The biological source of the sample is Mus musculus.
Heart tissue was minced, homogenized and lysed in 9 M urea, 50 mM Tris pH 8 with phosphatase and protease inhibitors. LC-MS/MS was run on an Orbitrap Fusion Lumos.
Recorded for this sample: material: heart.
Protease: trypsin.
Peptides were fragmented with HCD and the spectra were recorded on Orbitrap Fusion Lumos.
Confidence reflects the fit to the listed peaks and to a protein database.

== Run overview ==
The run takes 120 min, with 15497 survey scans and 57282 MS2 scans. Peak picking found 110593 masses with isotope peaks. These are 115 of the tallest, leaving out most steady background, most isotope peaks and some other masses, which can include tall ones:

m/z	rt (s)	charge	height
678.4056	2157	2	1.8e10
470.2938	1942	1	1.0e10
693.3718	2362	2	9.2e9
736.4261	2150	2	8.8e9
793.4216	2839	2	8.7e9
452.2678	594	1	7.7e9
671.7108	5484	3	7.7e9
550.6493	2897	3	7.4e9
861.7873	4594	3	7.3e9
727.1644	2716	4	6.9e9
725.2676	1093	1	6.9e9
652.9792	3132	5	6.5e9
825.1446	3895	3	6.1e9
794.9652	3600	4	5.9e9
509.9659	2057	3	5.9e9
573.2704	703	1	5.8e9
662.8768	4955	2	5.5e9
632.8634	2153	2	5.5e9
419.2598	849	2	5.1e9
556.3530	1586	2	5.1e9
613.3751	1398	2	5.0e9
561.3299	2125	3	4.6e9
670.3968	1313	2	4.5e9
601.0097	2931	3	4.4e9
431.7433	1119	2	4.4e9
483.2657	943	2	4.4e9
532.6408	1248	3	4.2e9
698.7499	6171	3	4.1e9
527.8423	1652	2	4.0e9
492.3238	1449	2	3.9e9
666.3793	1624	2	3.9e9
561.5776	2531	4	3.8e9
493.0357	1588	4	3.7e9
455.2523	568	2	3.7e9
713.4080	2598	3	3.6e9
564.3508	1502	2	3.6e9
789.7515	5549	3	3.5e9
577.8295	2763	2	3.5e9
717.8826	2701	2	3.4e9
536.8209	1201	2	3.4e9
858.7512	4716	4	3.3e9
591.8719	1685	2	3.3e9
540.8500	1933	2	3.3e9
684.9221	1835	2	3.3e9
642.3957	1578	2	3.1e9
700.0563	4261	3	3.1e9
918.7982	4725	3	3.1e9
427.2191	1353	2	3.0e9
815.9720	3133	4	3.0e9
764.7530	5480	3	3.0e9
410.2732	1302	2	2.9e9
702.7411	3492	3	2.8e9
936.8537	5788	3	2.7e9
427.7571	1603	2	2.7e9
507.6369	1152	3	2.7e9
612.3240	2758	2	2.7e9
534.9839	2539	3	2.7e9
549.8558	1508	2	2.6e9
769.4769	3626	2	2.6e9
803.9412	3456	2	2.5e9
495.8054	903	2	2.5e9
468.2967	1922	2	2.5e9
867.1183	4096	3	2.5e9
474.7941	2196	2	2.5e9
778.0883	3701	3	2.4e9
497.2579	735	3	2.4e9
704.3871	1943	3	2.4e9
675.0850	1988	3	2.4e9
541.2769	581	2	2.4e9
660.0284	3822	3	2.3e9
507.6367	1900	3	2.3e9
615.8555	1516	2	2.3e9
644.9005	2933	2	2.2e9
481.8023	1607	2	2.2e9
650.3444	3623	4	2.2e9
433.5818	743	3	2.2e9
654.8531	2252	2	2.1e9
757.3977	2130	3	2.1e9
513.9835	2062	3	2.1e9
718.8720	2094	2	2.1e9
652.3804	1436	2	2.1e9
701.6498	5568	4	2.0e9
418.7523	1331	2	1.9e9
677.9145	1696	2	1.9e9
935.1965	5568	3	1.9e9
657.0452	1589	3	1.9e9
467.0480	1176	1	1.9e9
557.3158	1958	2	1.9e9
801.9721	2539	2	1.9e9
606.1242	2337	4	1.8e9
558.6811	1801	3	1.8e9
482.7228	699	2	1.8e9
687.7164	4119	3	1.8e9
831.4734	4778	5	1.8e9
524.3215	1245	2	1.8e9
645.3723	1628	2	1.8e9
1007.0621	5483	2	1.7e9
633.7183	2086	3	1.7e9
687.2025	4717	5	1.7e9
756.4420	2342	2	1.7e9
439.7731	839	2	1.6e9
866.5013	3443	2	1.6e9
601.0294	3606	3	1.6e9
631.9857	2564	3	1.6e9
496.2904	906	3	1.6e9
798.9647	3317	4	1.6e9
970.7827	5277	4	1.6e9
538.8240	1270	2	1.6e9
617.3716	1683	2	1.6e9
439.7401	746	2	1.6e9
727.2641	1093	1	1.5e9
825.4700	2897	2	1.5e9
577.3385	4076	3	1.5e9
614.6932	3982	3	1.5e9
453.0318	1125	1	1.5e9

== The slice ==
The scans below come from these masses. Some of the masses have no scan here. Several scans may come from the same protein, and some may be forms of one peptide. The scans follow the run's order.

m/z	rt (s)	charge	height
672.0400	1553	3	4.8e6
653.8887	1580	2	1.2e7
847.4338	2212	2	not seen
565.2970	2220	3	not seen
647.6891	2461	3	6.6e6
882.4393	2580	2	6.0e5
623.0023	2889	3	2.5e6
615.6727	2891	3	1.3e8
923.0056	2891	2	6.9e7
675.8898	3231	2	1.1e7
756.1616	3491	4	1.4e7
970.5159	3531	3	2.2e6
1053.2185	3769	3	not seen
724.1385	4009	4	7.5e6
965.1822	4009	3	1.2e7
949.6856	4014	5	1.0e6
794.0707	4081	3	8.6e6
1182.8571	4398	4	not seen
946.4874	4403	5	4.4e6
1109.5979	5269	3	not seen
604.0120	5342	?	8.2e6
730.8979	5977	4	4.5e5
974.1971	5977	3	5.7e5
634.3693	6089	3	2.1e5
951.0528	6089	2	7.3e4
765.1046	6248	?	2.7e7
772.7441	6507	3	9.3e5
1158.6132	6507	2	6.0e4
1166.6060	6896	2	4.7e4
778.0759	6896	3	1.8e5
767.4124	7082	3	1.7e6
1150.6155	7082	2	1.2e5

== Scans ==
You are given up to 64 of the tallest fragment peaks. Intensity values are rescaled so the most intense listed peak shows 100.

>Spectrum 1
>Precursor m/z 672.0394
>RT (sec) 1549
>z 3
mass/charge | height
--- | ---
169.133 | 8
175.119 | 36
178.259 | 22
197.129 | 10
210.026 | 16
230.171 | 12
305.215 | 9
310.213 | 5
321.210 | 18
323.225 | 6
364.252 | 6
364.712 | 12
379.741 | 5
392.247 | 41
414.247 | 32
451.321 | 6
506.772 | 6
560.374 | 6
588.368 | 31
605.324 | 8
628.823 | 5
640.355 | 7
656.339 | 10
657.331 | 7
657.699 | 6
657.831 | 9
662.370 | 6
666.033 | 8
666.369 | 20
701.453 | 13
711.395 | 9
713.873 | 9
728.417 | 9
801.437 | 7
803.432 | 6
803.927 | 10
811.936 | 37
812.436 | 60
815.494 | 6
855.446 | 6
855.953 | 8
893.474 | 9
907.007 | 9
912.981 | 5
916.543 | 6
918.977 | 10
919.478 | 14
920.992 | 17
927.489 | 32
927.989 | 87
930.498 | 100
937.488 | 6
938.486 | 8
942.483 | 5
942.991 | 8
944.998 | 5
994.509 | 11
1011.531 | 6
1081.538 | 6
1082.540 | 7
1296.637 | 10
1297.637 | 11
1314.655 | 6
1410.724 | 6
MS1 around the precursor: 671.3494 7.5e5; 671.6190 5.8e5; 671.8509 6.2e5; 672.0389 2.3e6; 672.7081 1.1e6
Annotation: 812.436 -> y17 2+ iso1; 392.247 -> b1; 811.936 -> y17 2+; 175.119 -> y1; 414.247 -> y4; 588.368 -> b3; 666.369 -> p-NH3 3+; 701.453 -> b4; 364.712 -> y7 2+; 994.509 -> y10-NH3; 1297.637 -> y14-NH3 iso1; 1296.637 -> y14-NH3; 713.873 -> y15 2+; 711.395 -> y7-NH3; 305.215 -> cleaved tag; 657.831 -> y14 2+ iso1; 728.417 -> y7; 666.033 -> p-H2O 3+; 1082.540 -> y11-NH3 iso1; 657.331 -> y14 2+; 640.355 -> y6-NH3; 937.488 -> y9-NH3; 1081.538 -> y11-NH3; 364.252 -> a1; 1011.531 -> y10; 815.494 -> b6; 916.543 -> b7; 560.374 -> a3; 310.213 -> int PVL; 628.823 -> y13 2+
Suggested sequence: [+304.2071]-SPVLGGTSGPEASRPAAR
Confidence: very high, 99%

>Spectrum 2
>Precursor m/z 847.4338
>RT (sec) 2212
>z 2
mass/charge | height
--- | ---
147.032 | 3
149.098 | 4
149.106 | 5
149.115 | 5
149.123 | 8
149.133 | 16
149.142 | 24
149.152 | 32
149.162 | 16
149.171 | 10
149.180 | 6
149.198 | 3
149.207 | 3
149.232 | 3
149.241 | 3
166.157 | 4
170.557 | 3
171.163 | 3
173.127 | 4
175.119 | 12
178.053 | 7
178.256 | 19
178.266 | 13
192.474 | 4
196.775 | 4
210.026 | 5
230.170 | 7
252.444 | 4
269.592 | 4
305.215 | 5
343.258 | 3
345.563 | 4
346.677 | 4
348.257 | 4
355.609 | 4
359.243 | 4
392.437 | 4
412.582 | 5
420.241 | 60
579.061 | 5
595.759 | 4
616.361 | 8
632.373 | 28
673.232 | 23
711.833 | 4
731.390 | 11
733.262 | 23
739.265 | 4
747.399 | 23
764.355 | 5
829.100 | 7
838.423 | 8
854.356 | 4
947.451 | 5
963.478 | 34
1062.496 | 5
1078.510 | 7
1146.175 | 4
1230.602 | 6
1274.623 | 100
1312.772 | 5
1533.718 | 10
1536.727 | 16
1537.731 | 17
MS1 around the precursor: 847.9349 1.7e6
Annotation: 1274.623 -> y12; 420.241 -> b1; 963.478 -> y9; 632.373 -> y6; 747.399 -> y7; 175.119 -> y1; 731.390 -> b4; 616.361 -> b3; 838.423 -> p-H2O 2+; 1078.510 -> y10; 305.215 -> cleaved tag; 947.451 -> b6; 1062.496 -> b7; 359.243 -> y3
Suggested sequence: [+304.2071]-DPVDTDDTATALR
Confidence: very high, 99%

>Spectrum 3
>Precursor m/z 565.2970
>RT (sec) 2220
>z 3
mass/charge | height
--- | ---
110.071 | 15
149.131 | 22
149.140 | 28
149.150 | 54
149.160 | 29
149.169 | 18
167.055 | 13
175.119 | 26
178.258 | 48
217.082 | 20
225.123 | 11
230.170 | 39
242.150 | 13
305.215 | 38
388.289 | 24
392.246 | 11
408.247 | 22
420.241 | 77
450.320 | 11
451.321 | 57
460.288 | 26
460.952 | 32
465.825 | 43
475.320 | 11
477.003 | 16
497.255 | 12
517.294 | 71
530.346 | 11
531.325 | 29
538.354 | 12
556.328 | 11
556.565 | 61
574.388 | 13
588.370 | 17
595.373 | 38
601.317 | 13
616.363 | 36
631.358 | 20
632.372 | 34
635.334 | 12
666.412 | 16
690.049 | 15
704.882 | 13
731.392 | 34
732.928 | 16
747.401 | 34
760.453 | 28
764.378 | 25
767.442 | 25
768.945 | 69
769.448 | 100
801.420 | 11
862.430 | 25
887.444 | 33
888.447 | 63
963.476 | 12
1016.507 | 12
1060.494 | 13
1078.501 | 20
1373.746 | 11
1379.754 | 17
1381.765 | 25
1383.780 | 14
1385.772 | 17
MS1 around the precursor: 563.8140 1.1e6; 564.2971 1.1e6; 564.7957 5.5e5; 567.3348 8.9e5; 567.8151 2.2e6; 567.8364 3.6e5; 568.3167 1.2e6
The same neutral mass as scan 2, in a different charge state and at about the same time. Shared peaks include scan 2's b1, b3, b4, y1, y6, y7, y9 and y10.
Annotation: 420.241 -> b1; 517.294 -> b2; 305.215 -> cleaved tag; 616.363 -> b3; 747.401 -> y7; 632.372 -> y6; 731.392 -> b4; 531.325 -> y5; 175.119 -> y1; 460.288 -> y4; 862.430 -> y8; 1078.501 -> y10; 588.370 -> a3; 1060.494 -> y10-H2O; 963.476 -> y9; 392.246 -> a1
Suggested sequence: [+304.2071]-DPVDTDDTATALR
Confidence: high, 90%

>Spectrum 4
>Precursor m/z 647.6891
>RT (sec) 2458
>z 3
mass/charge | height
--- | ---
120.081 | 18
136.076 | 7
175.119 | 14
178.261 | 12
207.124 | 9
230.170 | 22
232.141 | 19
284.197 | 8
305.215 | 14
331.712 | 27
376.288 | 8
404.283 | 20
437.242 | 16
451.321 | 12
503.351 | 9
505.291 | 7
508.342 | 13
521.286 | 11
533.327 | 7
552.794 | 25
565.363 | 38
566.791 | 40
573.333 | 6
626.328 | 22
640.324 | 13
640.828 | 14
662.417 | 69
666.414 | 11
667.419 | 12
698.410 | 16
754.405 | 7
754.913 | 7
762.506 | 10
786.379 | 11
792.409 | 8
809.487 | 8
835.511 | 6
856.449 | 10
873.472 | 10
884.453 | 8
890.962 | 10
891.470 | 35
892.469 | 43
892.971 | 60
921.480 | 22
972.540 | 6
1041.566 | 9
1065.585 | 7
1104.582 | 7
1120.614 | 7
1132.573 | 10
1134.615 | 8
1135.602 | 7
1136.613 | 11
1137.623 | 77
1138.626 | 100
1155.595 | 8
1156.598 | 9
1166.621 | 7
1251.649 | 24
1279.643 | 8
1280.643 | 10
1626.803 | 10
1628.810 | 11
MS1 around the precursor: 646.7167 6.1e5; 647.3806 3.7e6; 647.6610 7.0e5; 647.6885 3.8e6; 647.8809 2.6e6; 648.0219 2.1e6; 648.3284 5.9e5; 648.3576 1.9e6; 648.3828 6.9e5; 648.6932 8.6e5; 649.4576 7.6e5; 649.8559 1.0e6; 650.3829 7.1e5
Annotation: 662.417 -> y4; 566.791 -> b7 2+; 565.363 -> y3; 331.712 -> y4 2+; 1251.649 -> a8; 120.081 -> imm(F); 437.242 -> b5 2+; 640.828 -> b8 2+ iso1; 305.215 -> cleaved tag; 640.324 -> b8 2+; 508.342 -> y2; 451.321 -> y1; 873.472 -> b5; 856.449 -> b5-NH3; 1280.643 -> b8 iso1; 1132.573 -> b7; 1279.643 -> b8; 809.487 -> y5; 1104.582 -> a7; 573.333 -> b2-NH3; 972.540 -> b6
Suggested sequence: [+304.2071]-REPGEVC[+57.0215]FPGGK[+304.2071]
Confidence: very high, 99%

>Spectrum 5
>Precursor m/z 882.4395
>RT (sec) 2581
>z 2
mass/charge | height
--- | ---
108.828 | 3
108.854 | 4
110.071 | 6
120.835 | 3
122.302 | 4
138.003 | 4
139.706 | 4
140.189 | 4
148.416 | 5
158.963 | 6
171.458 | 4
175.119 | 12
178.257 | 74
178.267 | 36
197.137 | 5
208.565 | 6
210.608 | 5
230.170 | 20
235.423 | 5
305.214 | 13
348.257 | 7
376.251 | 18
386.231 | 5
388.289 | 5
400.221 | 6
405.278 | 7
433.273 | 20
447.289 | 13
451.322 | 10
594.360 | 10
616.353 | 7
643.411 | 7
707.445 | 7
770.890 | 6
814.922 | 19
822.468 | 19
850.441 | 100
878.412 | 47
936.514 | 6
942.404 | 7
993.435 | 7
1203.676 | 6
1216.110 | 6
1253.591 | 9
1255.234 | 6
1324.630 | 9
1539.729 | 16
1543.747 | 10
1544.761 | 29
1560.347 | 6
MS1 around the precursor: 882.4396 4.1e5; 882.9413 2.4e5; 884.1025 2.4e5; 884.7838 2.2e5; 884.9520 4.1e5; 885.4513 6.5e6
Annotation: 850.441 -> p-CH4SO 2+; 878.412 -> y7-CH4SO; 822.468 -> b5; 376.251 -> b1; 305.214 -> cleaved tag; 447.289 -> b2; 175.119 -> y1; 594.360 -> b3; 1253.591 -> y10-CH4SO; 1324.630 -> y11-CH4SO; 993.435 -> y8-CH4SO; 707.445 -> b4; 942.404 -> y7; 348.257 -> a1; 936.514 -> b6
Suggested sequence: [+304.2071]-AAFIDNM[+15.9949]NQYTR
Confidence: very high, 99%

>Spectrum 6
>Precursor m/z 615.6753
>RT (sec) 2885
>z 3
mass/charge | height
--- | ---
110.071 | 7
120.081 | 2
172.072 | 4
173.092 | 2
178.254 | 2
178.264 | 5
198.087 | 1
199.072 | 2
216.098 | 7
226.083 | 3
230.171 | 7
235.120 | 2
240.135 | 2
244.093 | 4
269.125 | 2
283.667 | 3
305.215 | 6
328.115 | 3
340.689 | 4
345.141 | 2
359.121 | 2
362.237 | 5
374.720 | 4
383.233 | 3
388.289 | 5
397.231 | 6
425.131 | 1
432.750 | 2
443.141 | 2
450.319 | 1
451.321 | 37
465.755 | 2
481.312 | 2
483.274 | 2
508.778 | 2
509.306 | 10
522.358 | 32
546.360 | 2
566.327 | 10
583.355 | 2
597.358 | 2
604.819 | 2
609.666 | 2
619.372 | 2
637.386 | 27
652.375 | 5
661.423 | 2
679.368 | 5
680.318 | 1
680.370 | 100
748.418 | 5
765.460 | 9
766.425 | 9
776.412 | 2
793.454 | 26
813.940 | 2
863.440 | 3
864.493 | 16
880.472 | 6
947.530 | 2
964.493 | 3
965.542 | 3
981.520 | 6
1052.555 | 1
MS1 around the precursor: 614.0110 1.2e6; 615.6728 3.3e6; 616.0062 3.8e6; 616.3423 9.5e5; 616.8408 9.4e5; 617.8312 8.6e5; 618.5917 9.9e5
Annotation: 680.370 -> b4; 451.321 -> y1; 522.358 -> y2; 637.386 -> y3; 793.454 -> b5; 864.493 -> b6; 566.327 -> b3; 509.306 -> b2; 766.425 -> y4; 765.460 -> a5; 216.098 -> int TN; 880.472 -> y5; 305.215 -> cleaved tag; 981.520 -> y6; 652.375 -> a4; 362.237 -> b1; 748.418 -> y4-H2O; 244.093 -> int NE; 172.072 -> int GN; 964.493 -> y6-NH3; 965.542 -> b7; 226.083 -> int NE-H2O; 863.440 -> y5-NH3; 173.092 -> int AT; 120.081 -> imm(F); 345.141 -> int TNE; 359.121 -> int NED; 619.372 -> y3-H2O; 481.312 -> a2; 609.666 -> p-H2O 3+; 947.530 -> b7-H2O; 198.087 -> int TN-H2O; 1052.555 -> y7
Suggested sequence: [+304.2071]-GFGNIATNEDAK[+304.2071]
Confidence: very high, 99%

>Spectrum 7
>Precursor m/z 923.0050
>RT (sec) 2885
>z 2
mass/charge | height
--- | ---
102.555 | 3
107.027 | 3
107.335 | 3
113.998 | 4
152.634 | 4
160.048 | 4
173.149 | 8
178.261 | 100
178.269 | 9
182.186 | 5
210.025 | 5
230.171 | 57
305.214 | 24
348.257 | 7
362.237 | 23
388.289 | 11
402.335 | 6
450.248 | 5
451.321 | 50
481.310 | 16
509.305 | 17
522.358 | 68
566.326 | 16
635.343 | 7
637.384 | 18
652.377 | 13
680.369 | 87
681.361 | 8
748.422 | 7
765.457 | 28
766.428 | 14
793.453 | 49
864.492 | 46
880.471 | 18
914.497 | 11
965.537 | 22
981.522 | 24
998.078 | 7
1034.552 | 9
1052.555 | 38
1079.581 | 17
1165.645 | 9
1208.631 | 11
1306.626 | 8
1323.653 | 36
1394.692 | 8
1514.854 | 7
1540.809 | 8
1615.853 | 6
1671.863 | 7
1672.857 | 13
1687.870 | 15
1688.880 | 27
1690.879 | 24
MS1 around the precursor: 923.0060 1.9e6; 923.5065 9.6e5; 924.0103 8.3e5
The same neutral mass as scan 6, at another charge and at about the same time. Shared peaks include that scan's b7, y1, y2, y3, y4, y5, y6 and y7.
Annotation: 680.369 -> b4; 522.358 -> y2; 451.321 -> y1; 793.453 -> b5; 864.492 -> b6; 1052.555 -> y7; 1323.653 -> b10; 765.457 -> a5; 981.522 -> y6; 305.214 -> cleaved tag; 362.237 -> b1; 965.537 -> b7; 637.384 -> y3; 880.471 -> y5; 509.305 -> b2; 1079.581 -> b8; 481.310 -> a2; 566.326 -> b3; 766.428 -> y4; 652.377 -> a4; 1208.631 -> b9; 914.497 -> p-NH3 2+; 1165.645 -> y8; 1034.552 -> y7-H2O; 1394.692 -> b11; 1306.626 -> b10-NH3; 748.422 -> y4-H2O
Suggested sequence: [+304.2071]-GFGNIATNEDAK[+304.2071]
Confidence: very high, 99%

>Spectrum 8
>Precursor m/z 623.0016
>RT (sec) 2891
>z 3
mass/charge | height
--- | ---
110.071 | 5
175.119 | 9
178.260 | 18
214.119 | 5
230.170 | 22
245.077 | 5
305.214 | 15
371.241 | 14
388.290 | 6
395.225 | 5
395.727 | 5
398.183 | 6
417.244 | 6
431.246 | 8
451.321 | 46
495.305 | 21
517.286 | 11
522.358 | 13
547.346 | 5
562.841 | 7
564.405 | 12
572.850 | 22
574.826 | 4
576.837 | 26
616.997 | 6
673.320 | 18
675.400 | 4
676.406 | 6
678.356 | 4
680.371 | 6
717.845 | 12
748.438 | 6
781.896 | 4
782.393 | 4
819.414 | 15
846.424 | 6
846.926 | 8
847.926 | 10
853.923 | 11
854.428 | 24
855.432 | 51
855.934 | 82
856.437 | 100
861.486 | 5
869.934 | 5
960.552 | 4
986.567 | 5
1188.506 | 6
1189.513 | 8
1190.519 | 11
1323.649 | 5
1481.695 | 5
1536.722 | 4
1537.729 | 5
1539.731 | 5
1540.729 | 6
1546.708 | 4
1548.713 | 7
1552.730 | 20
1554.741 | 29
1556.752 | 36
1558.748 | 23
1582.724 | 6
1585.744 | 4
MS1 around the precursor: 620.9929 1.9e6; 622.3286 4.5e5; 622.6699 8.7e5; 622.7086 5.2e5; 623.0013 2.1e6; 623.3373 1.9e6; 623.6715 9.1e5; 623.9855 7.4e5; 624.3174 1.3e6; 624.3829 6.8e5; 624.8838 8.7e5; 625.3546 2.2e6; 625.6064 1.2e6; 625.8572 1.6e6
Annotation: 451.321 -> y1; 305.214 -> cleaved tag; 522.358 -> y2; 616.997 -> p-H2O 3+; 680.371 -> b4
Suggested sequence: [+304.2071]-GFGNIATNEDAK[+304.2071] and a sodium ion in place of a proton (+21.982 Da), position not fixed by the fragments
Confidence: low, 40%

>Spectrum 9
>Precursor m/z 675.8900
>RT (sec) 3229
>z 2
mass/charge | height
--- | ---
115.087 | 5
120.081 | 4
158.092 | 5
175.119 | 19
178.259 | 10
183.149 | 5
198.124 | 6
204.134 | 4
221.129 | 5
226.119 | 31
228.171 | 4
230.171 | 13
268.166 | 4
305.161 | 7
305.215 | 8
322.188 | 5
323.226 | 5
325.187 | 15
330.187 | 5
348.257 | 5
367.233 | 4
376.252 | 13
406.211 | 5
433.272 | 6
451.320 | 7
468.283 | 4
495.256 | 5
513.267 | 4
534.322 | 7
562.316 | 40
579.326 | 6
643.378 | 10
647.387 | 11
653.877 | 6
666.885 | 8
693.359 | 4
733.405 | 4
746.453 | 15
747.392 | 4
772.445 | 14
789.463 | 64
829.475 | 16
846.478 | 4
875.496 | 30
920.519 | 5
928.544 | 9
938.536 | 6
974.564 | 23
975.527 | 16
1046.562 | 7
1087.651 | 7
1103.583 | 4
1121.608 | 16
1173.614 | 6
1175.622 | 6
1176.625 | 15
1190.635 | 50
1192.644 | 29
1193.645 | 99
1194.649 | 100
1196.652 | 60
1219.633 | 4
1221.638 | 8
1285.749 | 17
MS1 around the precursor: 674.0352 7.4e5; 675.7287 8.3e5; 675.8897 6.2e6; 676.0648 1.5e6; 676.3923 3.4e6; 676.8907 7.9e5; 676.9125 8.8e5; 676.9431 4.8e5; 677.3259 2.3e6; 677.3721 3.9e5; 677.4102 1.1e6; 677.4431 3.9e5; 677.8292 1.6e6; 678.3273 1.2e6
Annotation: 789.463 -> y7; 562.316 -> b3; 175.119 -> y1; 829.475 -> b6; 975.527 -> y9; 376.252 -> b1; 928.544 -> b7; 305.215 -> cleaved tag; 666.885 -> p-H2O 2+; 534.322 -> a3; 305.161 -> y2-NH3; 433.272 -> b2; 579.326 -> y5; 406.211 -> y3-NH3; 158.092 -> y1-NH3; 348.257 -> a1; 322.188 -> y2; 120.081 -> imm(F); 268.166 -> int PLG; 367.233 -> int PLGV; 468.283 -> int PLGVT
Suggested sequence: [+304.2071]-AGEPLGVTFR
Confidence: very high, 99%

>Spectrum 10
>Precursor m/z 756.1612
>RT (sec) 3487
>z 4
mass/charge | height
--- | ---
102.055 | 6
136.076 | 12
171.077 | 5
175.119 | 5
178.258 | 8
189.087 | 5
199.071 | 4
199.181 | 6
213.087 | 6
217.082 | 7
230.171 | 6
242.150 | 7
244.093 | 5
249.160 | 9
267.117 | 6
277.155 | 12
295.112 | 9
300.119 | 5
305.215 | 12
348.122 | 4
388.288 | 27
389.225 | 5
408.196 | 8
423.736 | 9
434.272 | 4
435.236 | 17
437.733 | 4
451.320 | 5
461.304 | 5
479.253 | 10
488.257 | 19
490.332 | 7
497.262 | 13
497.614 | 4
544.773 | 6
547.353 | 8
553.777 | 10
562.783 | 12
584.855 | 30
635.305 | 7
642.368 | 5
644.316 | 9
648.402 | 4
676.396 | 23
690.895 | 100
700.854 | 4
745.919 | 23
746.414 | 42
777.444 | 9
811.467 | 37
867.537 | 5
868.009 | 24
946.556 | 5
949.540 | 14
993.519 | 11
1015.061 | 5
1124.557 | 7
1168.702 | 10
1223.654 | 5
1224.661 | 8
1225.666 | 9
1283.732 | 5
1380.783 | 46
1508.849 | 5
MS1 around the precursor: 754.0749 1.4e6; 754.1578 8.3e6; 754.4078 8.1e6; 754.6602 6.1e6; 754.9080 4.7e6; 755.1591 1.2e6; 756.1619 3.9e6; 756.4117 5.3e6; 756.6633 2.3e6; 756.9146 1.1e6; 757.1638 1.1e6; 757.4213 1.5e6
Annotation: 690.895 -> y9 2+; 1380.783 -> y9; 746.414 -> y10-NH3 2+; 811.467 -> y11 2+; 584.855 -> y7 2+; 868.009 -> y12 2+; 676.396 -> b4; 745.919 -> y10-H2O 2+; 488.257 -> b7-H2O 2+; 435.236 -> y3; 949.540 -> y13 2+; 497.262 -> b7 2+; 562.783 -> b8 2+; 305.215 -> cleaved tag; 277.155 -> int YL; 136.076 -> imm(Y); 993.519 -> b7; 1168.702 -> y7; 553.777 -> b8-H2O 2+; 777.444 -> b5; 644.316 -> b9 2+; 249.160 -> int YL-CO; 423.736 -> b6-H2O 2+; 295.112 -> int MY; 547.353 -> b3; 408.196 -> int MYL; 490.332 -> b2; 242.150 -> int IQ; 1124.557 -> b8; 217.082 -> int SE; 635.305 -> b9-H2O 2+; 267.117 -> int MY-CO; 213.087 -> int PD; 102.055 -> imm(E); 946.556 -> int PDTSIK[+304.2071]; 244.093 -> int GGE; 189.087 -> int TS; 1283.732 -> y8; 171.077 -> int TS-H2O; 389.225 -> b5 2+; 175.119 -> y1; 1015.061 -> y14 2+; 867.537 -> y4; 642.368 -> y8 2+; 1508.849 -> y10; 348.122 -> int SEM; 199.071 -> int SE-H2O; 434.272 -> y4 2+; 700.854 -> b10 2+; 648.402 -> a4
Suggested sequence: K[+304.2071]GGETSEMYLIQPDTSIK[+304.2071]PYR
Confidence: very high, 99%

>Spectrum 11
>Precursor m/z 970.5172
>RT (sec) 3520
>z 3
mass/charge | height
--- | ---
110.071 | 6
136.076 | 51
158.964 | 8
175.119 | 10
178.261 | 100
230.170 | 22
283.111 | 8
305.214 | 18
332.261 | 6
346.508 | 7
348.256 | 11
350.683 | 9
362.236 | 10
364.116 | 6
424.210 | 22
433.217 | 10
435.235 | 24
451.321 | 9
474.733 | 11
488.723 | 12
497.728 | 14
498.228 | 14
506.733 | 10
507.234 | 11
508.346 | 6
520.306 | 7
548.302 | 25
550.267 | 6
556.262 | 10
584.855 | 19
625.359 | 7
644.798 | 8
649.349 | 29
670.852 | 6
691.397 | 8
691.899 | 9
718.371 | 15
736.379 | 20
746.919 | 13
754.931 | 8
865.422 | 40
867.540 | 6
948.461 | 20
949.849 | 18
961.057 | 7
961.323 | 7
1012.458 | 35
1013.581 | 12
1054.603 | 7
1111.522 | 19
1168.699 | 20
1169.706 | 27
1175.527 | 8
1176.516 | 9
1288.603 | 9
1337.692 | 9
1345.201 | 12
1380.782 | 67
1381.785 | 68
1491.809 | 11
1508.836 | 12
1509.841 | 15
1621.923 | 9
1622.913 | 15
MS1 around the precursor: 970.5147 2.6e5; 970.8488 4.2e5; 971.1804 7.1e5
Against scan 10, this peptide measures about 112.09 Da lighter. Recurring here: that scan's y1, y3, y4, y7, y7 2+, y9 and y10. Shifted by that mass: scan 10's b8 to 1012.458 (b7 here).
Annotation: 1381.785 -> y9 iso1; 1380.782 -> y9; 136.076 -> imm(Y); 865.422 -> b6; 1012.458 -> b7; 649.349 -> b4; 1169.706 -> y7 iso1; 548.302 -> b3; 435.235 -> y3; 736.379 -> b5; 1168.699 -> y7; 948.461 -> b7-CH4SO; 584.855 -> y7 2+; 1111.522 -> b8-CH4SO; 305.214 -> cleaved tag; 1509.841 -> y10 iso1; 718.371 -> b5-H2O; 1622.913 -> y11 iso1; 1508.836 -> y10; 1491.809 -> y10-NH3; 362.236 -> b1; 175.119 -> y1; 1621.923 -> y11; 1337.692 -> b10-CH4SO; 1288.603 -> b9; 1175.527 -> b8; 754.931 -> y10 2+; 520.306 -> a3; 867.540 -> y4; 364.116 -> int SEM[+15.9949]
Suggested sequence: [+304.2071]-GGETSEM[+15.9949]YLIQPDTSIK[+304.2071]PYR
Confidence: very high, 99%

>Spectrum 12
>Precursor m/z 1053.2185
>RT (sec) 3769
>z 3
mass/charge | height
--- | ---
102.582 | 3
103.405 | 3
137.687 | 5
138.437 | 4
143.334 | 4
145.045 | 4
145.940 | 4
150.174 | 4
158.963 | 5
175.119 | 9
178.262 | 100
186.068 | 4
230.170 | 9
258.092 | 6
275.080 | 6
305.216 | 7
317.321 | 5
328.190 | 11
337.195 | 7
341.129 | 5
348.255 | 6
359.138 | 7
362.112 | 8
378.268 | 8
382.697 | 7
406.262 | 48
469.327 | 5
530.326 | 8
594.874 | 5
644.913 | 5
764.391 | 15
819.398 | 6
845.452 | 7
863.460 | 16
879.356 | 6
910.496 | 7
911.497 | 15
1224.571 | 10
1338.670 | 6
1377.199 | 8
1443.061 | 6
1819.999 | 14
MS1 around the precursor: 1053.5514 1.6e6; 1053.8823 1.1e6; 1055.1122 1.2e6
Annotation: 406.262 -> b1; 863.460 -> b5; 764.391 -> b4; 1819.999 -> y13; 1224.571 -> b8; 175.119 -> y1; 530.326 -> y4; 362.112 -> int SC[+57.0215]N; 378.268 -> a1; 359.138 -> int PC[+57.0215]T; 845.452 -> b5-H2O; 910.496 -> y13 2+; 305.216 -> cleaved tag; 819.398 -> y6; 341.129 -> int PC[+57.0215]T-H2O
Suggested sequence: [+304.2071]-TPC[+57.0215]TVSC[+57.0215]NIPVVSGK[+304.2071]EC[+57.0215]EEIIR via the M+1 peak
Confidence: high, 90%

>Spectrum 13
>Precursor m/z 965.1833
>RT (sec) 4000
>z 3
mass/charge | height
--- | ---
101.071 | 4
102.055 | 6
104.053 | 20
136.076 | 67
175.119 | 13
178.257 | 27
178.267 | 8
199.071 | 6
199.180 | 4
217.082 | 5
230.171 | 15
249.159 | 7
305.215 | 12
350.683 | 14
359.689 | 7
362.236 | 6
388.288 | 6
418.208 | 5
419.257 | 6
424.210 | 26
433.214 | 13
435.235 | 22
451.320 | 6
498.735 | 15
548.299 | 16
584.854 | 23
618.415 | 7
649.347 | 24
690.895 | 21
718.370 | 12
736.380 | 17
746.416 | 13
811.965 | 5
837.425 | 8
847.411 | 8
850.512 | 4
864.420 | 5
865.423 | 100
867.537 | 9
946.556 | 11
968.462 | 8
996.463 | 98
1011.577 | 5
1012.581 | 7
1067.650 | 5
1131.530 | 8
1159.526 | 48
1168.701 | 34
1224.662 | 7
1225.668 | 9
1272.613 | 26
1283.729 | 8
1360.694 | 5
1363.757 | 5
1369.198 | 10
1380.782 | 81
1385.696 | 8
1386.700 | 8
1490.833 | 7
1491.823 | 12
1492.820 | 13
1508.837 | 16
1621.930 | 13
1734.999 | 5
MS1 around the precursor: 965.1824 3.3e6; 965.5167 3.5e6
Relative to scan 11, this peptide measures about 16.00 Da lighter. Shared peaks include that scan's y1, y3, y4, y7, y7 2+, y9, y10 and y11. Shifted by that mass: scan 11's b7 to 996.463, b8 to 1159.526, b9 to 1272.613.
Annotation: 865.423 -> b6; 996.463 -> b7; 1380.782 -> y9; 136.076 -> imm(Y); 1159.526 -> b8; 1168.701 -> y7; 1272.613 -> b9; 649.347 -> b4; 584.854 -> y7 2+; 435.235 -> y3; 690.895 -> y9 2+; 104.053 -> imm(M); 736.380 -> b5; 1508.837 -> y10; 548.299 -> b3; 175.119 -> y1; 746.416 -> y10-NH3 2+; 1621.930 -> y11; 1492.820 -> y10-NH3 iso1; 718.370 -> b5-H2O; 1491.823 -> y10-NH3; 305.215 -> cleaved tag; 946.556 -> int PDTSIK[+304.2071]; 867.537 -> y4; 1386.700 -> b10 iso1; 1131.530 -> a8; 1385.696 -> b10; 837.425 -> a6; 968.462 -> a7; 1283.729 -> y8; 847.411 -> b6-H2O; 1490.833 -> y10-H2O; 362.236 -> b1; 102.055 -> imm(E); 199.071 -> int SE-H2O; 419.257 -> b2; 1363.757 -> y9-NH3; 418.208 -> y3-NH3; 1734.999 -> y12; 1067.650 -> y6; 217.082 -> int SE; 850.512 -> y4-NH3; 101.071 -> imm(Q)
Suggested sequence: [+304.2071]-GGETSEMYLIQPDTSIK[+304.2071]PYR
Confidence: very high, 99%

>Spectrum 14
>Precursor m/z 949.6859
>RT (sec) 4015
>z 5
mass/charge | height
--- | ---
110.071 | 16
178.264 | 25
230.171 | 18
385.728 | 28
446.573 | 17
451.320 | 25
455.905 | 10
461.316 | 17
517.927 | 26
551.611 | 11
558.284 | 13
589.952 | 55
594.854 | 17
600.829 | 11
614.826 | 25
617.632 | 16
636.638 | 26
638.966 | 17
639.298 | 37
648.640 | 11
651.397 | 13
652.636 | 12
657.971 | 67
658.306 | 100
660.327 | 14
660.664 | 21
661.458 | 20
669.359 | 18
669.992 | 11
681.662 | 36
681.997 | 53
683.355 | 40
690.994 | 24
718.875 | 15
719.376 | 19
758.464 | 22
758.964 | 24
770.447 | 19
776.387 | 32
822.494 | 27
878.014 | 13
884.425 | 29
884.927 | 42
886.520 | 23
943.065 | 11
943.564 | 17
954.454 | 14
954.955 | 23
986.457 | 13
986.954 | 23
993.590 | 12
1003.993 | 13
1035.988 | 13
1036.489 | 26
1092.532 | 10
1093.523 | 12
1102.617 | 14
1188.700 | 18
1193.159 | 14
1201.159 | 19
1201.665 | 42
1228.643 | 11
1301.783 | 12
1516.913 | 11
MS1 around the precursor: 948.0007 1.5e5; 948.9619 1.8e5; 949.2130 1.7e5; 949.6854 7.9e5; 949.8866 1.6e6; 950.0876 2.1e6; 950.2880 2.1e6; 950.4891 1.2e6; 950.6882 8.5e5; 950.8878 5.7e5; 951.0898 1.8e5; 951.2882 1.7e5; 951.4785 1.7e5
Annotation: 658.306 -> b16 3+ iso1; 657.971 -> b16 3+; 589.952 -> b14 3+; 1201.665 -> y18 2+ iso1; 884.927 -> b14 2+ iso1; 683.355 -> b10 2+; 639.298 -> b15 3+ iso1; 776.387 -> b12 2+; 884.425 -> b14 2+; 385.728 -> b4 2+; 822.494 -> y11 2+; 517.927 -> b12 3+; 1036.489 -> b17 2+ iso1; 614.826 -> b9 2+; 451.320 -> y1; 690.994 -> b17 3+; 758.964 -> y10 2+ iso1; 886.520 -> y12 2+; 986.954 -> b16 2+ iso1; 758.464 -> y10 2+; 661.458 -> y3; 1201.159 -> y18 2+; 770.447 -> b4; 719.376 -> b11 2+ iso1; 1188.700 -> y7; 638.966 -> b15 3+; 461.316 -> b1; 943.564 -> y13 2+ iso1; 594.854 -> y7 2+; 110.071 -> imm(H); 718.875 -> b11 2+; 651.397 -> y8 2+; 878.014 -> y12-NH3 2+; 1035.988 -> b17 2+; 558.284 -> b8 2+; 986.457 -> b16 2+; 993.590 -> y14 2+; 1301.783 -> y8; 1228.643 -> b9; 943.065 -> y13 2+; 551.611 -> b13 3+; 455.905 -> b10 3+; 1092.532 -> b18 2+
Suggested sequence: [+304.2071]-RPPDAGGC[+57.0215]LHADTDM[+15.9949]GVLC[+57.0215]PTGC[+57.0215]TLQQTLLNQERPIK[+304.2071]
Confidence: very high, 99%

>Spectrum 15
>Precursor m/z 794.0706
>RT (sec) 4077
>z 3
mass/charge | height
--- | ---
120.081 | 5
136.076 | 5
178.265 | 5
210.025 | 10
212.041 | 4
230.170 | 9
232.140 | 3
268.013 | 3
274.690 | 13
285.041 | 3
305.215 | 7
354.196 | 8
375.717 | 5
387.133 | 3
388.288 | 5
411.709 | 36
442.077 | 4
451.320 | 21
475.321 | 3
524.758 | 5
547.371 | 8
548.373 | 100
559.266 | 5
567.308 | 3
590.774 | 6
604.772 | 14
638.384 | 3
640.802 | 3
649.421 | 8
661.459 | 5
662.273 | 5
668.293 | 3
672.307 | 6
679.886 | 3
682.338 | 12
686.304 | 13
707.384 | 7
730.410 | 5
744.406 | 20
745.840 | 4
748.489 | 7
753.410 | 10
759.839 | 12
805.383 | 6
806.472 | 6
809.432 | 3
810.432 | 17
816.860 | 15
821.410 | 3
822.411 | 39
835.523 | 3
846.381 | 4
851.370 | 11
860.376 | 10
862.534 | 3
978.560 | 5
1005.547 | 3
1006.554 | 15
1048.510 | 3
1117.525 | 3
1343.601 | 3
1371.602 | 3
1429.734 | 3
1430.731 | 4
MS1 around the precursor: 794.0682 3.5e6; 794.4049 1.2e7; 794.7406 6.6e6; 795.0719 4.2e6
Annotation: 548.373 -> y2; 822.411 -> b4; 411.709 -> b4 2+; 451.320 -> y1; 816.860 -> b10 2+; 604.772 -> b7 2+; 686.304 -> b8 2+; 274.690 -> y2 2+; 759.839 -> b9 2+; 851.370 -> b11-H2O 2+; 860.376 -> b11 2+; 354.196 -> b3 2+; 707.384 -> b3; 305.215 -> cleaved tag; 748.489 -> y4; 805.383 -> b4-NH3; 524.758 -> b6 2+; 120.081 -> imm(F); 136.076 -> imm(Y); 661.459 -> y3; 1343.601 -> a8; 1048.510 -> b6; 387.133 -> int PEC[+57.0215]; 862.534 -> y5; 1371.602 -> b8
Suggested sequence: [+304.2071]-RMDDPEC[+57.0215]YFNSLPK[+304.2071]
Confidence: very high, 99%

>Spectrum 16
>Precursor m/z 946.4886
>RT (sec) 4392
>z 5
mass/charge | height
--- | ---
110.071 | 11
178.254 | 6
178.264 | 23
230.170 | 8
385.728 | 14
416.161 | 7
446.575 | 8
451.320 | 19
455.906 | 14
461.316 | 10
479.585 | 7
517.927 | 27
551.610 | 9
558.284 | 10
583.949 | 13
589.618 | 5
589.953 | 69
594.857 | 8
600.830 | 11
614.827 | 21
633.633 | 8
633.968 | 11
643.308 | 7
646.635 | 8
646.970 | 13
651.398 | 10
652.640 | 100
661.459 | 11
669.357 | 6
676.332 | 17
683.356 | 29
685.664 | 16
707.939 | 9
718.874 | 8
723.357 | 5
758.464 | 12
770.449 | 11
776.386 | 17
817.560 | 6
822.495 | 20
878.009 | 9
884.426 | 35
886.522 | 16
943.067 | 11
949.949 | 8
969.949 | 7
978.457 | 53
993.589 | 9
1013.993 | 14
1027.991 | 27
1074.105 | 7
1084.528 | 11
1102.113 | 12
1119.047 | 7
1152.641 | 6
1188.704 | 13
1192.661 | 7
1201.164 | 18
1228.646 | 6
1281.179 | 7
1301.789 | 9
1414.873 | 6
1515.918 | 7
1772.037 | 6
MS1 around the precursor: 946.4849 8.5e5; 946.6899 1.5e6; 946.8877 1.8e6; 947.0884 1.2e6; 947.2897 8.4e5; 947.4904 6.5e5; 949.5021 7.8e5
Against scan 14, the neutral mass is about 15.99 Da lighter. Shared peaks include that scan's y8, y8 2+, y10 2+, y11 2+, y12 2+, y13 2+, y14 2+ and y18 2+. Moved by the same mass, divided by the ion's charge: that scan's b15 3+ to 633.633, b16 2+ to 978.457, b16 3+ to 652.640, b17 2+ to 1027.991, b17 3+ to 685.664.
Annotation: 652.640 -> b16 3+; 589.953 -> b14 3+; 978.457 -> b16 2+; 884.426 -> b14 2+; 683.356 -> b10 2+; 1027.991 -> b17 2+; 517.927 -> b12 3+; 614.827 -> b9 2+; 822.495 -> y11 2+; 451.320 -> y1; 1201.164 -> y18 2+; 776.386 -> b12 2+; 886.522 -> y12 2+; 685.664 -> b17 3+; 455.906 -> b10 3+; 385.728 -> b4 2+; 1188.704 -> y7; 758.464 -> y10 2+; 1102.113 -> y16 2+; 661.459 -> y3; 633.968 -> b15 3+ iso1; 943.067 -> y13 2+; 110.071 -> imm(H); 770.449 -> b4; 1084.528 -> b18 2+; 461.316 -> b1; 558.284 -> b8 2+; 651.398 -> y8 2+; 707.939 -> y9 2+; 1301.789 -> y8; 551.610 -> b13 3+; 993.589 -> y14 2+; 878.009 -> y12-NH3 2+; 633.633 -> b15 3+; 594.857 -> y7 2+; 718.874 -> b11 2+; 949.949 -> b15 2+; 416.161 -> int C[+57.0215]PTG; 479.585 -> b11 3+; 1281.179 -> y19 2+; 1192.661 -> y18-NH3 2+; 1515.918 -> y10; 969.949 -> b16-NH3 2+; 1152.641 -> y17 2+; 1772.037 -> y12; 1414.873 -> y9; 817.560 -> y4; 1228.646 -> b9; 723.357 -> b18 3+
Suggested sequence: [+304.2071]-RPPDAGGC[+57.0215]LHADTDMGVLC[+57.0215]PTGC[+57.0215]TLQQTLLNQERPIK[+304.2071]
Confidence: very high, 99%

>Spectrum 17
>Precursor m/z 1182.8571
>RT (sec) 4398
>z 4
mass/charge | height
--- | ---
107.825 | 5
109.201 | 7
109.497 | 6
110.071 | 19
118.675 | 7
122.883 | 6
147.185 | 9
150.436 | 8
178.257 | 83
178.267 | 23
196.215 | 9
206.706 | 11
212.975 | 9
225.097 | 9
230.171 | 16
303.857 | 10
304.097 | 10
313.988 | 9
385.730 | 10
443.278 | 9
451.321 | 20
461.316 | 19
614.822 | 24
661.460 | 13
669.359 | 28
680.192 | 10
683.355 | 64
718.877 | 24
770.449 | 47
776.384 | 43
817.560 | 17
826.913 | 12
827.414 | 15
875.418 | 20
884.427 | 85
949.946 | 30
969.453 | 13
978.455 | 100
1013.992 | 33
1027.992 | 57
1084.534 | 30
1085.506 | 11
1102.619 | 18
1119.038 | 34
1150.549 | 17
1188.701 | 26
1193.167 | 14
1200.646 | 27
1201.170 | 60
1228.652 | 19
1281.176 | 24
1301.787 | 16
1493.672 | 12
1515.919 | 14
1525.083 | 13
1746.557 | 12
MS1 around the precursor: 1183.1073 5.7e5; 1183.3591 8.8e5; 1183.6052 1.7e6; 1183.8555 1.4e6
The same neutral mass as scan 16, at another charge and at about the same time. The peaks in common include scan 16's y1, y3, y4, y7, y8, y10, y18 2+ and y19 2+.
Annotation: 978.455 -> b16 2+; 884.427 -> b14 2+; 683.355 -> b10 2+; 1201.170 -> y18 2+; 1027.992 -> b17 2+; 770.449 -> b4; 776.384 -> b12 2+; 1084.534 -> b18 2+; 949.946 -> b15 2+; 1200.646 -> a9; 1188.701 -> y7; 718.877 -> b11 2+; 1281.176 -> y19 2+; 614.822 -> b9 2+; 451.321 -> y1; 875.418 -> b14-H2O 2+; 110.071 -> imm(H); 461.316 -> b1; 1228.652 -> b9; 817.560 -> y4; 1301.787 -> y8; 827.414 -> b13 2+ iso1; 1515.919 -> y10; 969.453 -> b16-H2O 2+; 661.460 -> y3; 826.913 -> b13 2+; 385.730 -> b4 2+; 304.097 -> int DMG
Suggested sequence: [+304.2071]-RPPDAGGC[+57.0215]LHADTDMGVLC[+57.0215]PTGC[+57.0215]TLQQTLLNQERPIK[+304.2071]
Confidence: very high, 99%

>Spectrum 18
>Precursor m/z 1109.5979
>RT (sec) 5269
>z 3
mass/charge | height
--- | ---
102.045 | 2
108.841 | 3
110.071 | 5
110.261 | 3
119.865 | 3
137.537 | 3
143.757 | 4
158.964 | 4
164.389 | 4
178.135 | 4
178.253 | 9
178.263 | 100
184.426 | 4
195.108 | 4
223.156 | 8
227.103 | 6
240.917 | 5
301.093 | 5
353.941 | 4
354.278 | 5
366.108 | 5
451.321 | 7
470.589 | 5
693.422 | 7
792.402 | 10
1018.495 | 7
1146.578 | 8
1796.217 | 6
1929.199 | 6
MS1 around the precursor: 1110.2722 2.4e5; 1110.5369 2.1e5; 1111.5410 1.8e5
Annotation: no assignments
Suggested sequence: no confident match

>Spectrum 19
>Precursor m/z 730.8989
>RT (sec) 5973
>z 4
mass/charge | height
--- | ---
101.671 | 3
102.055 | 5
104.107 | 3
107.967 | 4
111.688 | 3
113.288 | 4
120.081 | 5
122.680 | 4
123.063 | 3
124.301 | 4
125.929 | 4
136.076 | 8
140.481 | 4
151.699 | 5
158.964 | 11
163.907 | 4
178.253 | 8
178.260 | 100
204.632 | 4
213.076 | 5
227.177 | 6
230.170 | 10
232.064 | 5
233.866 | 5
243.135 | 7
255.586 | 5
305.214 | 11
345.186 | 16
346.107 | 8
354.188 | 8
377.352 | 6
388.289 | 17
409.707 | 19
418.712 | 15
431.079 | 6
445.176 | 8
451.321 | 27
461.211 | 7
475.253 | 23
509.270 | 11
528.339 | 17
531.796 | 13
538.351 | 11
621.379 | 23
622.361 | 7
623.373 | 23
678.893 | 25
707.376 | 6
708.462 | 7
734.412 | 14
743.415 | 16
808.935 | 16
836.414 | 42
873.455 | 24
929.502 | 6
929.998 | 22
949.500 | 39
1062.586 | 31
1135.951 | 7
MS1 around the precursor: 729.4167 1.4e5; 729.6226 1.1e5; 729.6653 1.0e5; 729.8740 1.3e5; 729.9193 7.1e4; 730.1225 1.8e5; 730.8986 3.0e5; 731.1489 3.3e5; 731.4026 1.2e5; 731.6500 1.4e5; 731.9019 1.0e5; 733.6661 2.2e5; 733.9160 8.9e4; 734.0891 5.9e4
Annotation: 836.414 -> b5; 949.500 -> b6; 1062.586 -> b7; 451.321 -> y1; 678.893 -> y6 2+; 873.455 -> y9 2+; 621.379 -> y5 2+; 623.373 -> y3; 929.998 -> y10 2+; 528.339 -> y4 2+; 743.415 -> y7 2+; 808.935 -> y8 2+; 734.412 -> y7-H2O 2+; 305.214 -> cleaved tag; 509.270 -> b2; 243.135 -> int EL; 707.376 -> b4; 227.177 -> int LL; 102.055 -> imm(E)
Suggested sequence: [+304.2071]-M[+15.9949]GPTELLIEMEDWK[+304.2071]GDK[+304.2071]
Confidence: very high, 99%

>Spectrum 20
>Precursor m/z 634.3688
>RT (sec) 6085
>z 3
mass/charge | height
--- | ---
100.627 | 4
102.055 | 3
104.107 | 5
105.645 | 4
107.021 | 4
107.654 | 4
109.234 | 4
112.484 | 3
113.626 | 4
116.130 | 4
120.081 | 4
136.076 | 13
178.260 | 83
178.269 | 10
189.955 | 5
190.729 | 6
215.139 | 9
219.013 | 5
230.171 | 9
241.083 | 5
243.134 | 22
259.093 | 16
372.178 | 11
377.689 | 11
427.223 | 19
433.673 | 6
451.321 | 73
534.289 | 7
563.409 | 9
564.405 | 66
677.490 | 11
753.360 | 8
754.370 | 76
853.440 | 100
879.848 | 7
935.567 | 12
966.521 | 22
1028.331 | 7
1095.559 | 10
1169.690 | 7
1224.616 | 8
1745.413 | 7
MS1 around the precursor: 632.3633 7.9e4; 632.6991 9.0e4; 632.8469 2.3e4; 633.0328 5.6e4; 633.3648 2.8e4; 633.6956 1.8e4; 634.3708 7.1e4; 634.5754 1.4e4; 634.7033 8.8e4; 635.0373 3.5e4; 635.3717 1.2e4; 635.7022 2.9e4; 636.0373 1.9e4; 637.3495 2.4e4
Annotation: 853.440 -> b5; 754.370 -> b4; 451.321 -> y1; 564.405 -> y2; 966.521 -> b6; 243.134 -> int IE; 259.093 -> int EE; 136.076 -> imm(Y); 935.567 -> y5; 677.490 -> y3; 372.178 -> int IEE; 1095.559 -> b7; 215.139 -> int IE-CO; 1224.616 -> b8; 241.083 -> int EE-H2O; 102.055 -> imm(E)
Suggested sequence: [+304.2071]-GYNDVIEELLK[+304.2071]
Confidence: very high, 99%

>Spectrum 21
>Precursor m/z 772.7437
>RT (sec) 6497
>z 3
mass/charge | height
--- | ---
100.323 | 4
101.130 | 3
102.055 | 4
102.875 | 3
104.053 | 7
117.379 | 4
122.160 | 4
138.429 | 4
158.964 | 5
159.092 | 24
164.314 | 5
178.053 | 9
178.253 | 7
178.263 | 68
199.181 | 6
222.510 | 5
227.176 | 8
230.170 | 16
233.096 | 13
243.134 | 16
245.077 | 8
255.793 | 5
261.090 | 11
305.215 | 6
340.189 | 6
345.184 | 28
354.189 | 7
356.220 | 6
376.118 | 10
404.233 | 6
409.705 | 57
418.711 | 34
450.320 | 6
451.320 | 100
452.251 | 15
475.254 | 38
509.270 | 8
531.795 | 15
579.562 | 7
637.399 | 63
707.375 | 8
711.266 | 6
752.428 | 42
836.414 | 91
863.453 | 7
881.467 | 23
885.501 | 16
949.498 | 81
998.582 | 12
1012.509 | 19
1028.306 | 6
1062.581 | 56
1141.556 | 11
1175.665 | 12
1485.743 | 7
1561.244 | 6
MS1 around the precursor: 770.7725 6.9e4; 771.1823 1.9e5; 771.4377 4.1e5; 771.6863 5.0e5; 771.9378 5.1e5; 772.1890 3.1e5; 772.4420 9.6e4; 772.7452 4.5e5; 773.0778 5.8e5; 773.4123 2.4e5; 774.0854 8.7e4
Against scan 19, this peptide measures about 604.36 Da lighter. Shared peaks include scan 19's b2, b4, b5, b6, b7 and y1.
Annotation: 451.320 -> y1; 836.414 -> b5; 949.498 -> b6; 637.399 -> y2; 1062.581 -> b7; 752.428 -> y3; 159.092 -> imm(W); 881.467 -> y4; 1012.509 -> y5; 885.501 -> b6-CH4SO; 243.134 -> int EL; 452.251 -> b1; 233.096 -> int EM-CO; 1175.665 -> b8; 998.582 -> b7-CH4SO; 261.090 -> int EM; 1141.556 -> y6; 376.118 -> int MED; 245.077 -> int ED; 707.375 -> b4; 509.270 -> b2; 227.176 -> int LL; 104.053 -> imm(M); 863.453 -> y4-H2O; 199.181 -> int LL-CO; 305.215 -> cleaved tag; 356.220 -> int ELL; 102.055 -> imm(E)
Suggested sequence: [+304.2071]-M[+15.9949]GPTELLIEMEDWK[+304.2071]
Confidence: very high, 99%

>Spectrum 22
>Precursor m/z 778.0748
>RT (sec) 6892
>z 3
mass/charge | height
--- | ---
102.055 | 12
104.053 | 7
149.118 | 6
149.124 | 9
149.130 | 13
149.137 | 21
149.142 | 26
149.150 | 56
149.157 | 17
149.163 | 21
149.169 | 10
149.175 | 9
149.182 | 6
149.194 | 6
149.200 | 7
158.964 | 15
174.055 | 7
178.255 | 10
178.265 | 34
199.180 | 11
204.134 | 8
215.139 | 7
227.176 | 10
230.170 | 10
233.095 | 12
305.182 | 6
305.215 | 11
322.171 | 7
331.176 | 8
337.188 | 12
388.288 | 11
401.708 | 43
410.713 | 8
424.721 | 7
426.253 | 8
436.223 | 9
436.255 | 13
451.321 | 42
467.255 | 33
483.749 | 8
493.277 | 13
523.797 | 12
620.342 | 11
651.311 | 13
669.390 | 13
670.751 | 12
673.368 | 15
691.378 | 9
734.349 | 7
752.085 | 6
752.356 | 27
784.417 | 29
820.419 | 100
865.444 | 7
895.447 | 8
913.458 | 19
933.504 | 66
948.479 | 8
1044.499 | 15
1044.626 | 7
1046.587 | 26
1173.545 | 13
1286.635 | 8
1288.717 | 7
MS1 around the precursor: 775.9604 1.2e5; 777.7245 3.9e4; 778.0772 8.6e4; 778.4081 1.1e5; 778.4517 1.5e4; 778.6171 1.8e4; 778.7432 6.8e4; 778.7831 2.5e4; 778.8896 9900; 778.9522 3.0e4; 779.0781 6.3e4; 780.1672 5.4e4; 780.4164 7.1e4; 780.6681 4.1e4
Annotation: 820.419 -> b5; 933.504 -> b6; 451.321 -> y1; 784.417 -> y3; 1046.587 -> b7; 913.458 -> y4; 1044.499 -> y5; 673.368 -> b4-H2O; 493.277 -> b2; 669.390 -> y2; 436.255 -> b1; 1173.545 -> y6; 102.055 -> imm(E); 305.215 -> cleaved tag; 691.378 -> b4; 895.447 -> y4-H2O; 1286.635 -> y7; 1288.717 -> b9; 104.053 -> imm(M)
Suggested sequence: [+304.2071]-MGPTELLIEMEDW[+31.9898]K[+304.2071]
Confidence: high, 90%

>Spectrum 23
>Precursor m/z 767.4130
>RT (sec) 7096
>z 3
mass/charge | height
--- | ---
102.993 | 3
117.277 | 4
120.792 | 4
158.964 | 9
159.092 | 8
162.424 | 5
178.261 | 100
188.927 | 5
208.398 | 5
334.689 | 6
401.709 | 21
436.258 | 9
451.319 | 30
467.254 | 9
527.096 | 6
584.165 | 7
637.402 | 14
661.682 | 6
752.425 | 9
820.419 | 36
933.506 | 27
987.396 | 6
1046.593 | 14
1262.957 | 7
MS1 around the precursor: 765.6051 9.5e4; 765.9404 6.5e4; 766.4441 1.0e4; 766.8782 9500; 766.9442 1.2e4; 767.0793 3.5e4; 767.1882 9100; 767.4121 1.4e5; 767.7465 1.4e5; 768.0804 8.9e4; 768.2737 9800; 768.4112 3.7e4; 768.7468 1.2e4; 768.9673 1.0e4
Relative to scan 21, the neutral mass is about 15.99 Da lighter. Recurring here: scan 21's y1, y2 and y3. Shifted by that mass: scan 21's b1 to 436.258, b5 to 820.419, b6 to 933.506, b7 to 1046.593.
Annotation: 820.419 -> b5; 451.319 -> y1; 933.506 -> b6; 637.402 -> y2; 1046.593 -> b7; 436.258 -> b1; 752.425 -> y3; 159.092 -> imm(W)
Suggested sequence: [+304.2071]-MGPTELLIEMEDWK[+304.2071]
Confidence: very high, 99%

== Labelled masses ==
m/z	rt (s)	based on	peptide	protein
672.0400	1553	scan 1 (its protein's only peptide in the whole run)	[+304.2071]-SPVLGGTSGPEASRPAAR	Fhod3 (rests on one peptide)
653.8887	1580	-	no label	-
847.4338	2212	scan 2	[+304.2071]-DPVDTDDTATALR	Nudt7
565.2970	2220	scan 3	[+304.2071]-DPVDTDDTATALR	Nudt7
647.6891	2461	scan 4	[+304.2071]-REPGEVC[+57.0215]FPGGK[+304.2071]	Nudt7
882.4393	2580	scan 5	[+304.2071]-AAFIDNM[+15.9949]NQYTR	Kyat3
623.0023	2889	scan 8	[+304.2071]-GFGNIATNEDAK[+304.2071] with a sodium ion in place of a proton (+21.982 Da) (unlocalised) (only a guess)	Fgb, if the peptide is right
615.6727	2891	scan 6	[+304.2071]-GFGNIATNEDAK[+304.2071]	Fgb
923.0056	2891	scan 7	[+304.2071]-GFGNIATNEDAK[+304.2071]	Fgb
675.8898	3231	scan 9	[+304.2071]-AGEPLGVTFR	Pals2
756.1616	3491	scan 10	K[+304.2071]GGETSEMYLIQPDTSIK[+304.2071]PYR	Fgb
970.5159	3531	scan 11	[+304.2071]-GGETSEM[+15.9949]YLIQPDTSIK[+304.2071]PYR	Fgb
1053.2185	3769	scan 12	[+304.2071]-TPC[+57.0215]TVSC[+57.0215]NIPVVSGK[+304.2071]EC[+57.0215]EEIIR via the M+1 peak	Fgb
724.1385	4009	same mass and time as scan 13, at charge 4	[+304.2071]-GGETSEMYLIQPDTSIK[+304.2071]PYR	Fgb
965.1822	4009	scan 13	[+304.2071]-GGETSEMYLIQPDTSIK[+304.2071]PYR	Fgb
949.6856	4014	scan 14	[+304.2071]-RPPDAGGC[+57.0215]LHADTDM[+15.9949]GVLC[+57.0215]PTGC[+57.0215]TLQQTLLNQERPIK[+304.2071]	Fgb
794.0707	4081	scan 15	[+304.2071]-RMDDPEC[+57.0215]YFNSLPK[+304.2071]	Kyat3
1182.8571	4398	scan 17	[+304.2071]-RPPDAGGC[+57.0215]LHADTDMGVLC[+57.0215]PTGC[+57.0215]TLQQTLLNQERPIK[+304.2071]	Fgb
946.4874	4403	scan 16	[+304.2071]-RPPDAGGC[+57.0215]LHADTDMGVLC[+57.0215]PTGC[+57.0215]TLQQTLLNQERPIK[+304.2071]	Fgb
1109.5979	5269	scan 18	no label	-
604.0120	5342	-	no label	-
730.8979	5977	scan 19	[+304.2071]-M[+15.9949]GPTELLIEMEDWK[+304.2071]GDK[+304.2071]	Fgb
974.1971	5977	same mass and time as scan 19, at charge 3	[+304.2071]-M[+15.9949]GPTELLIEMEDWK[+304.2071]GDK[+304.2071]	Fgb
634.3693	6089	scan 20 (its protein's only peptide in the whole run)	[+304.2071]-GYNDVIEELLK[+304.2071]	Ankrd29 (rests on one peptide)
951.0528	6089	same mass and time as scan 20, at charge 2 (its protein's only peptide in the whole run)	[+304.2071]-GYNDVIEELLK[+304.2071]	Ankrd29 (rests on one peptide)
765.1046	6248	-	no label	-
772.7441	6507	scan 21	[+304.2071]-M[+15.9949]GPTELLIEMEDWK[+304.2071]	Fgb
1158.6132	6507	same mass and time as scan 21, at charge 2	[+304.2071]-M[+15.9949]GPTELLIEMEDWK[+304.2071]	Fgb
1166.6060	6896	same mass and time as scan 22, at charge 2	[+304.2071]-MGPTELLIEMEDW[+31.9898]K[+304.2071]	Fgb
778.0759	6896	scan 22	[+304.2071]-MGPTELLIEMEDW[+31.9898]K[+304.2071]	Fgb
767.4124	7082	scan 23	[+304.2071]-MGPTELLIEMEDWK[+304.2071]	Fgb
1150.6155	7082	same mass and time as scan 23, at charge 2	[+304.2071]-MGPTELLIEMEDWK[+304.2071]	Fgb

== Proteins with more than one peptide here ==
- Scans 2, 3 and 4: 2 peptides of Peroxisomal coenzyme A diphosphatase NUDT7 (Nudt7, Q99P30). These scans cover residues 66-77 and 79-91 of its 236 residues.
- Scans 5 and 15: 2 peptides of Kynurenine--oxoglutarate transaminase 3 (Kyat3, Q71RI9). These scans cover residues 89-100 and 332-345 of its 455 residues.
- Scans 6, 7, 10, 11, 12, 13, 14, 16, 17, 19, 21, 22 and 23: 7 peptides of Fibrinogen beta chain (Fgb, Q8K0E8). These scans cover residues 78-114, 215-257, 292-303 and 325-341 of its 481 residues. Scan 8 may belong here too.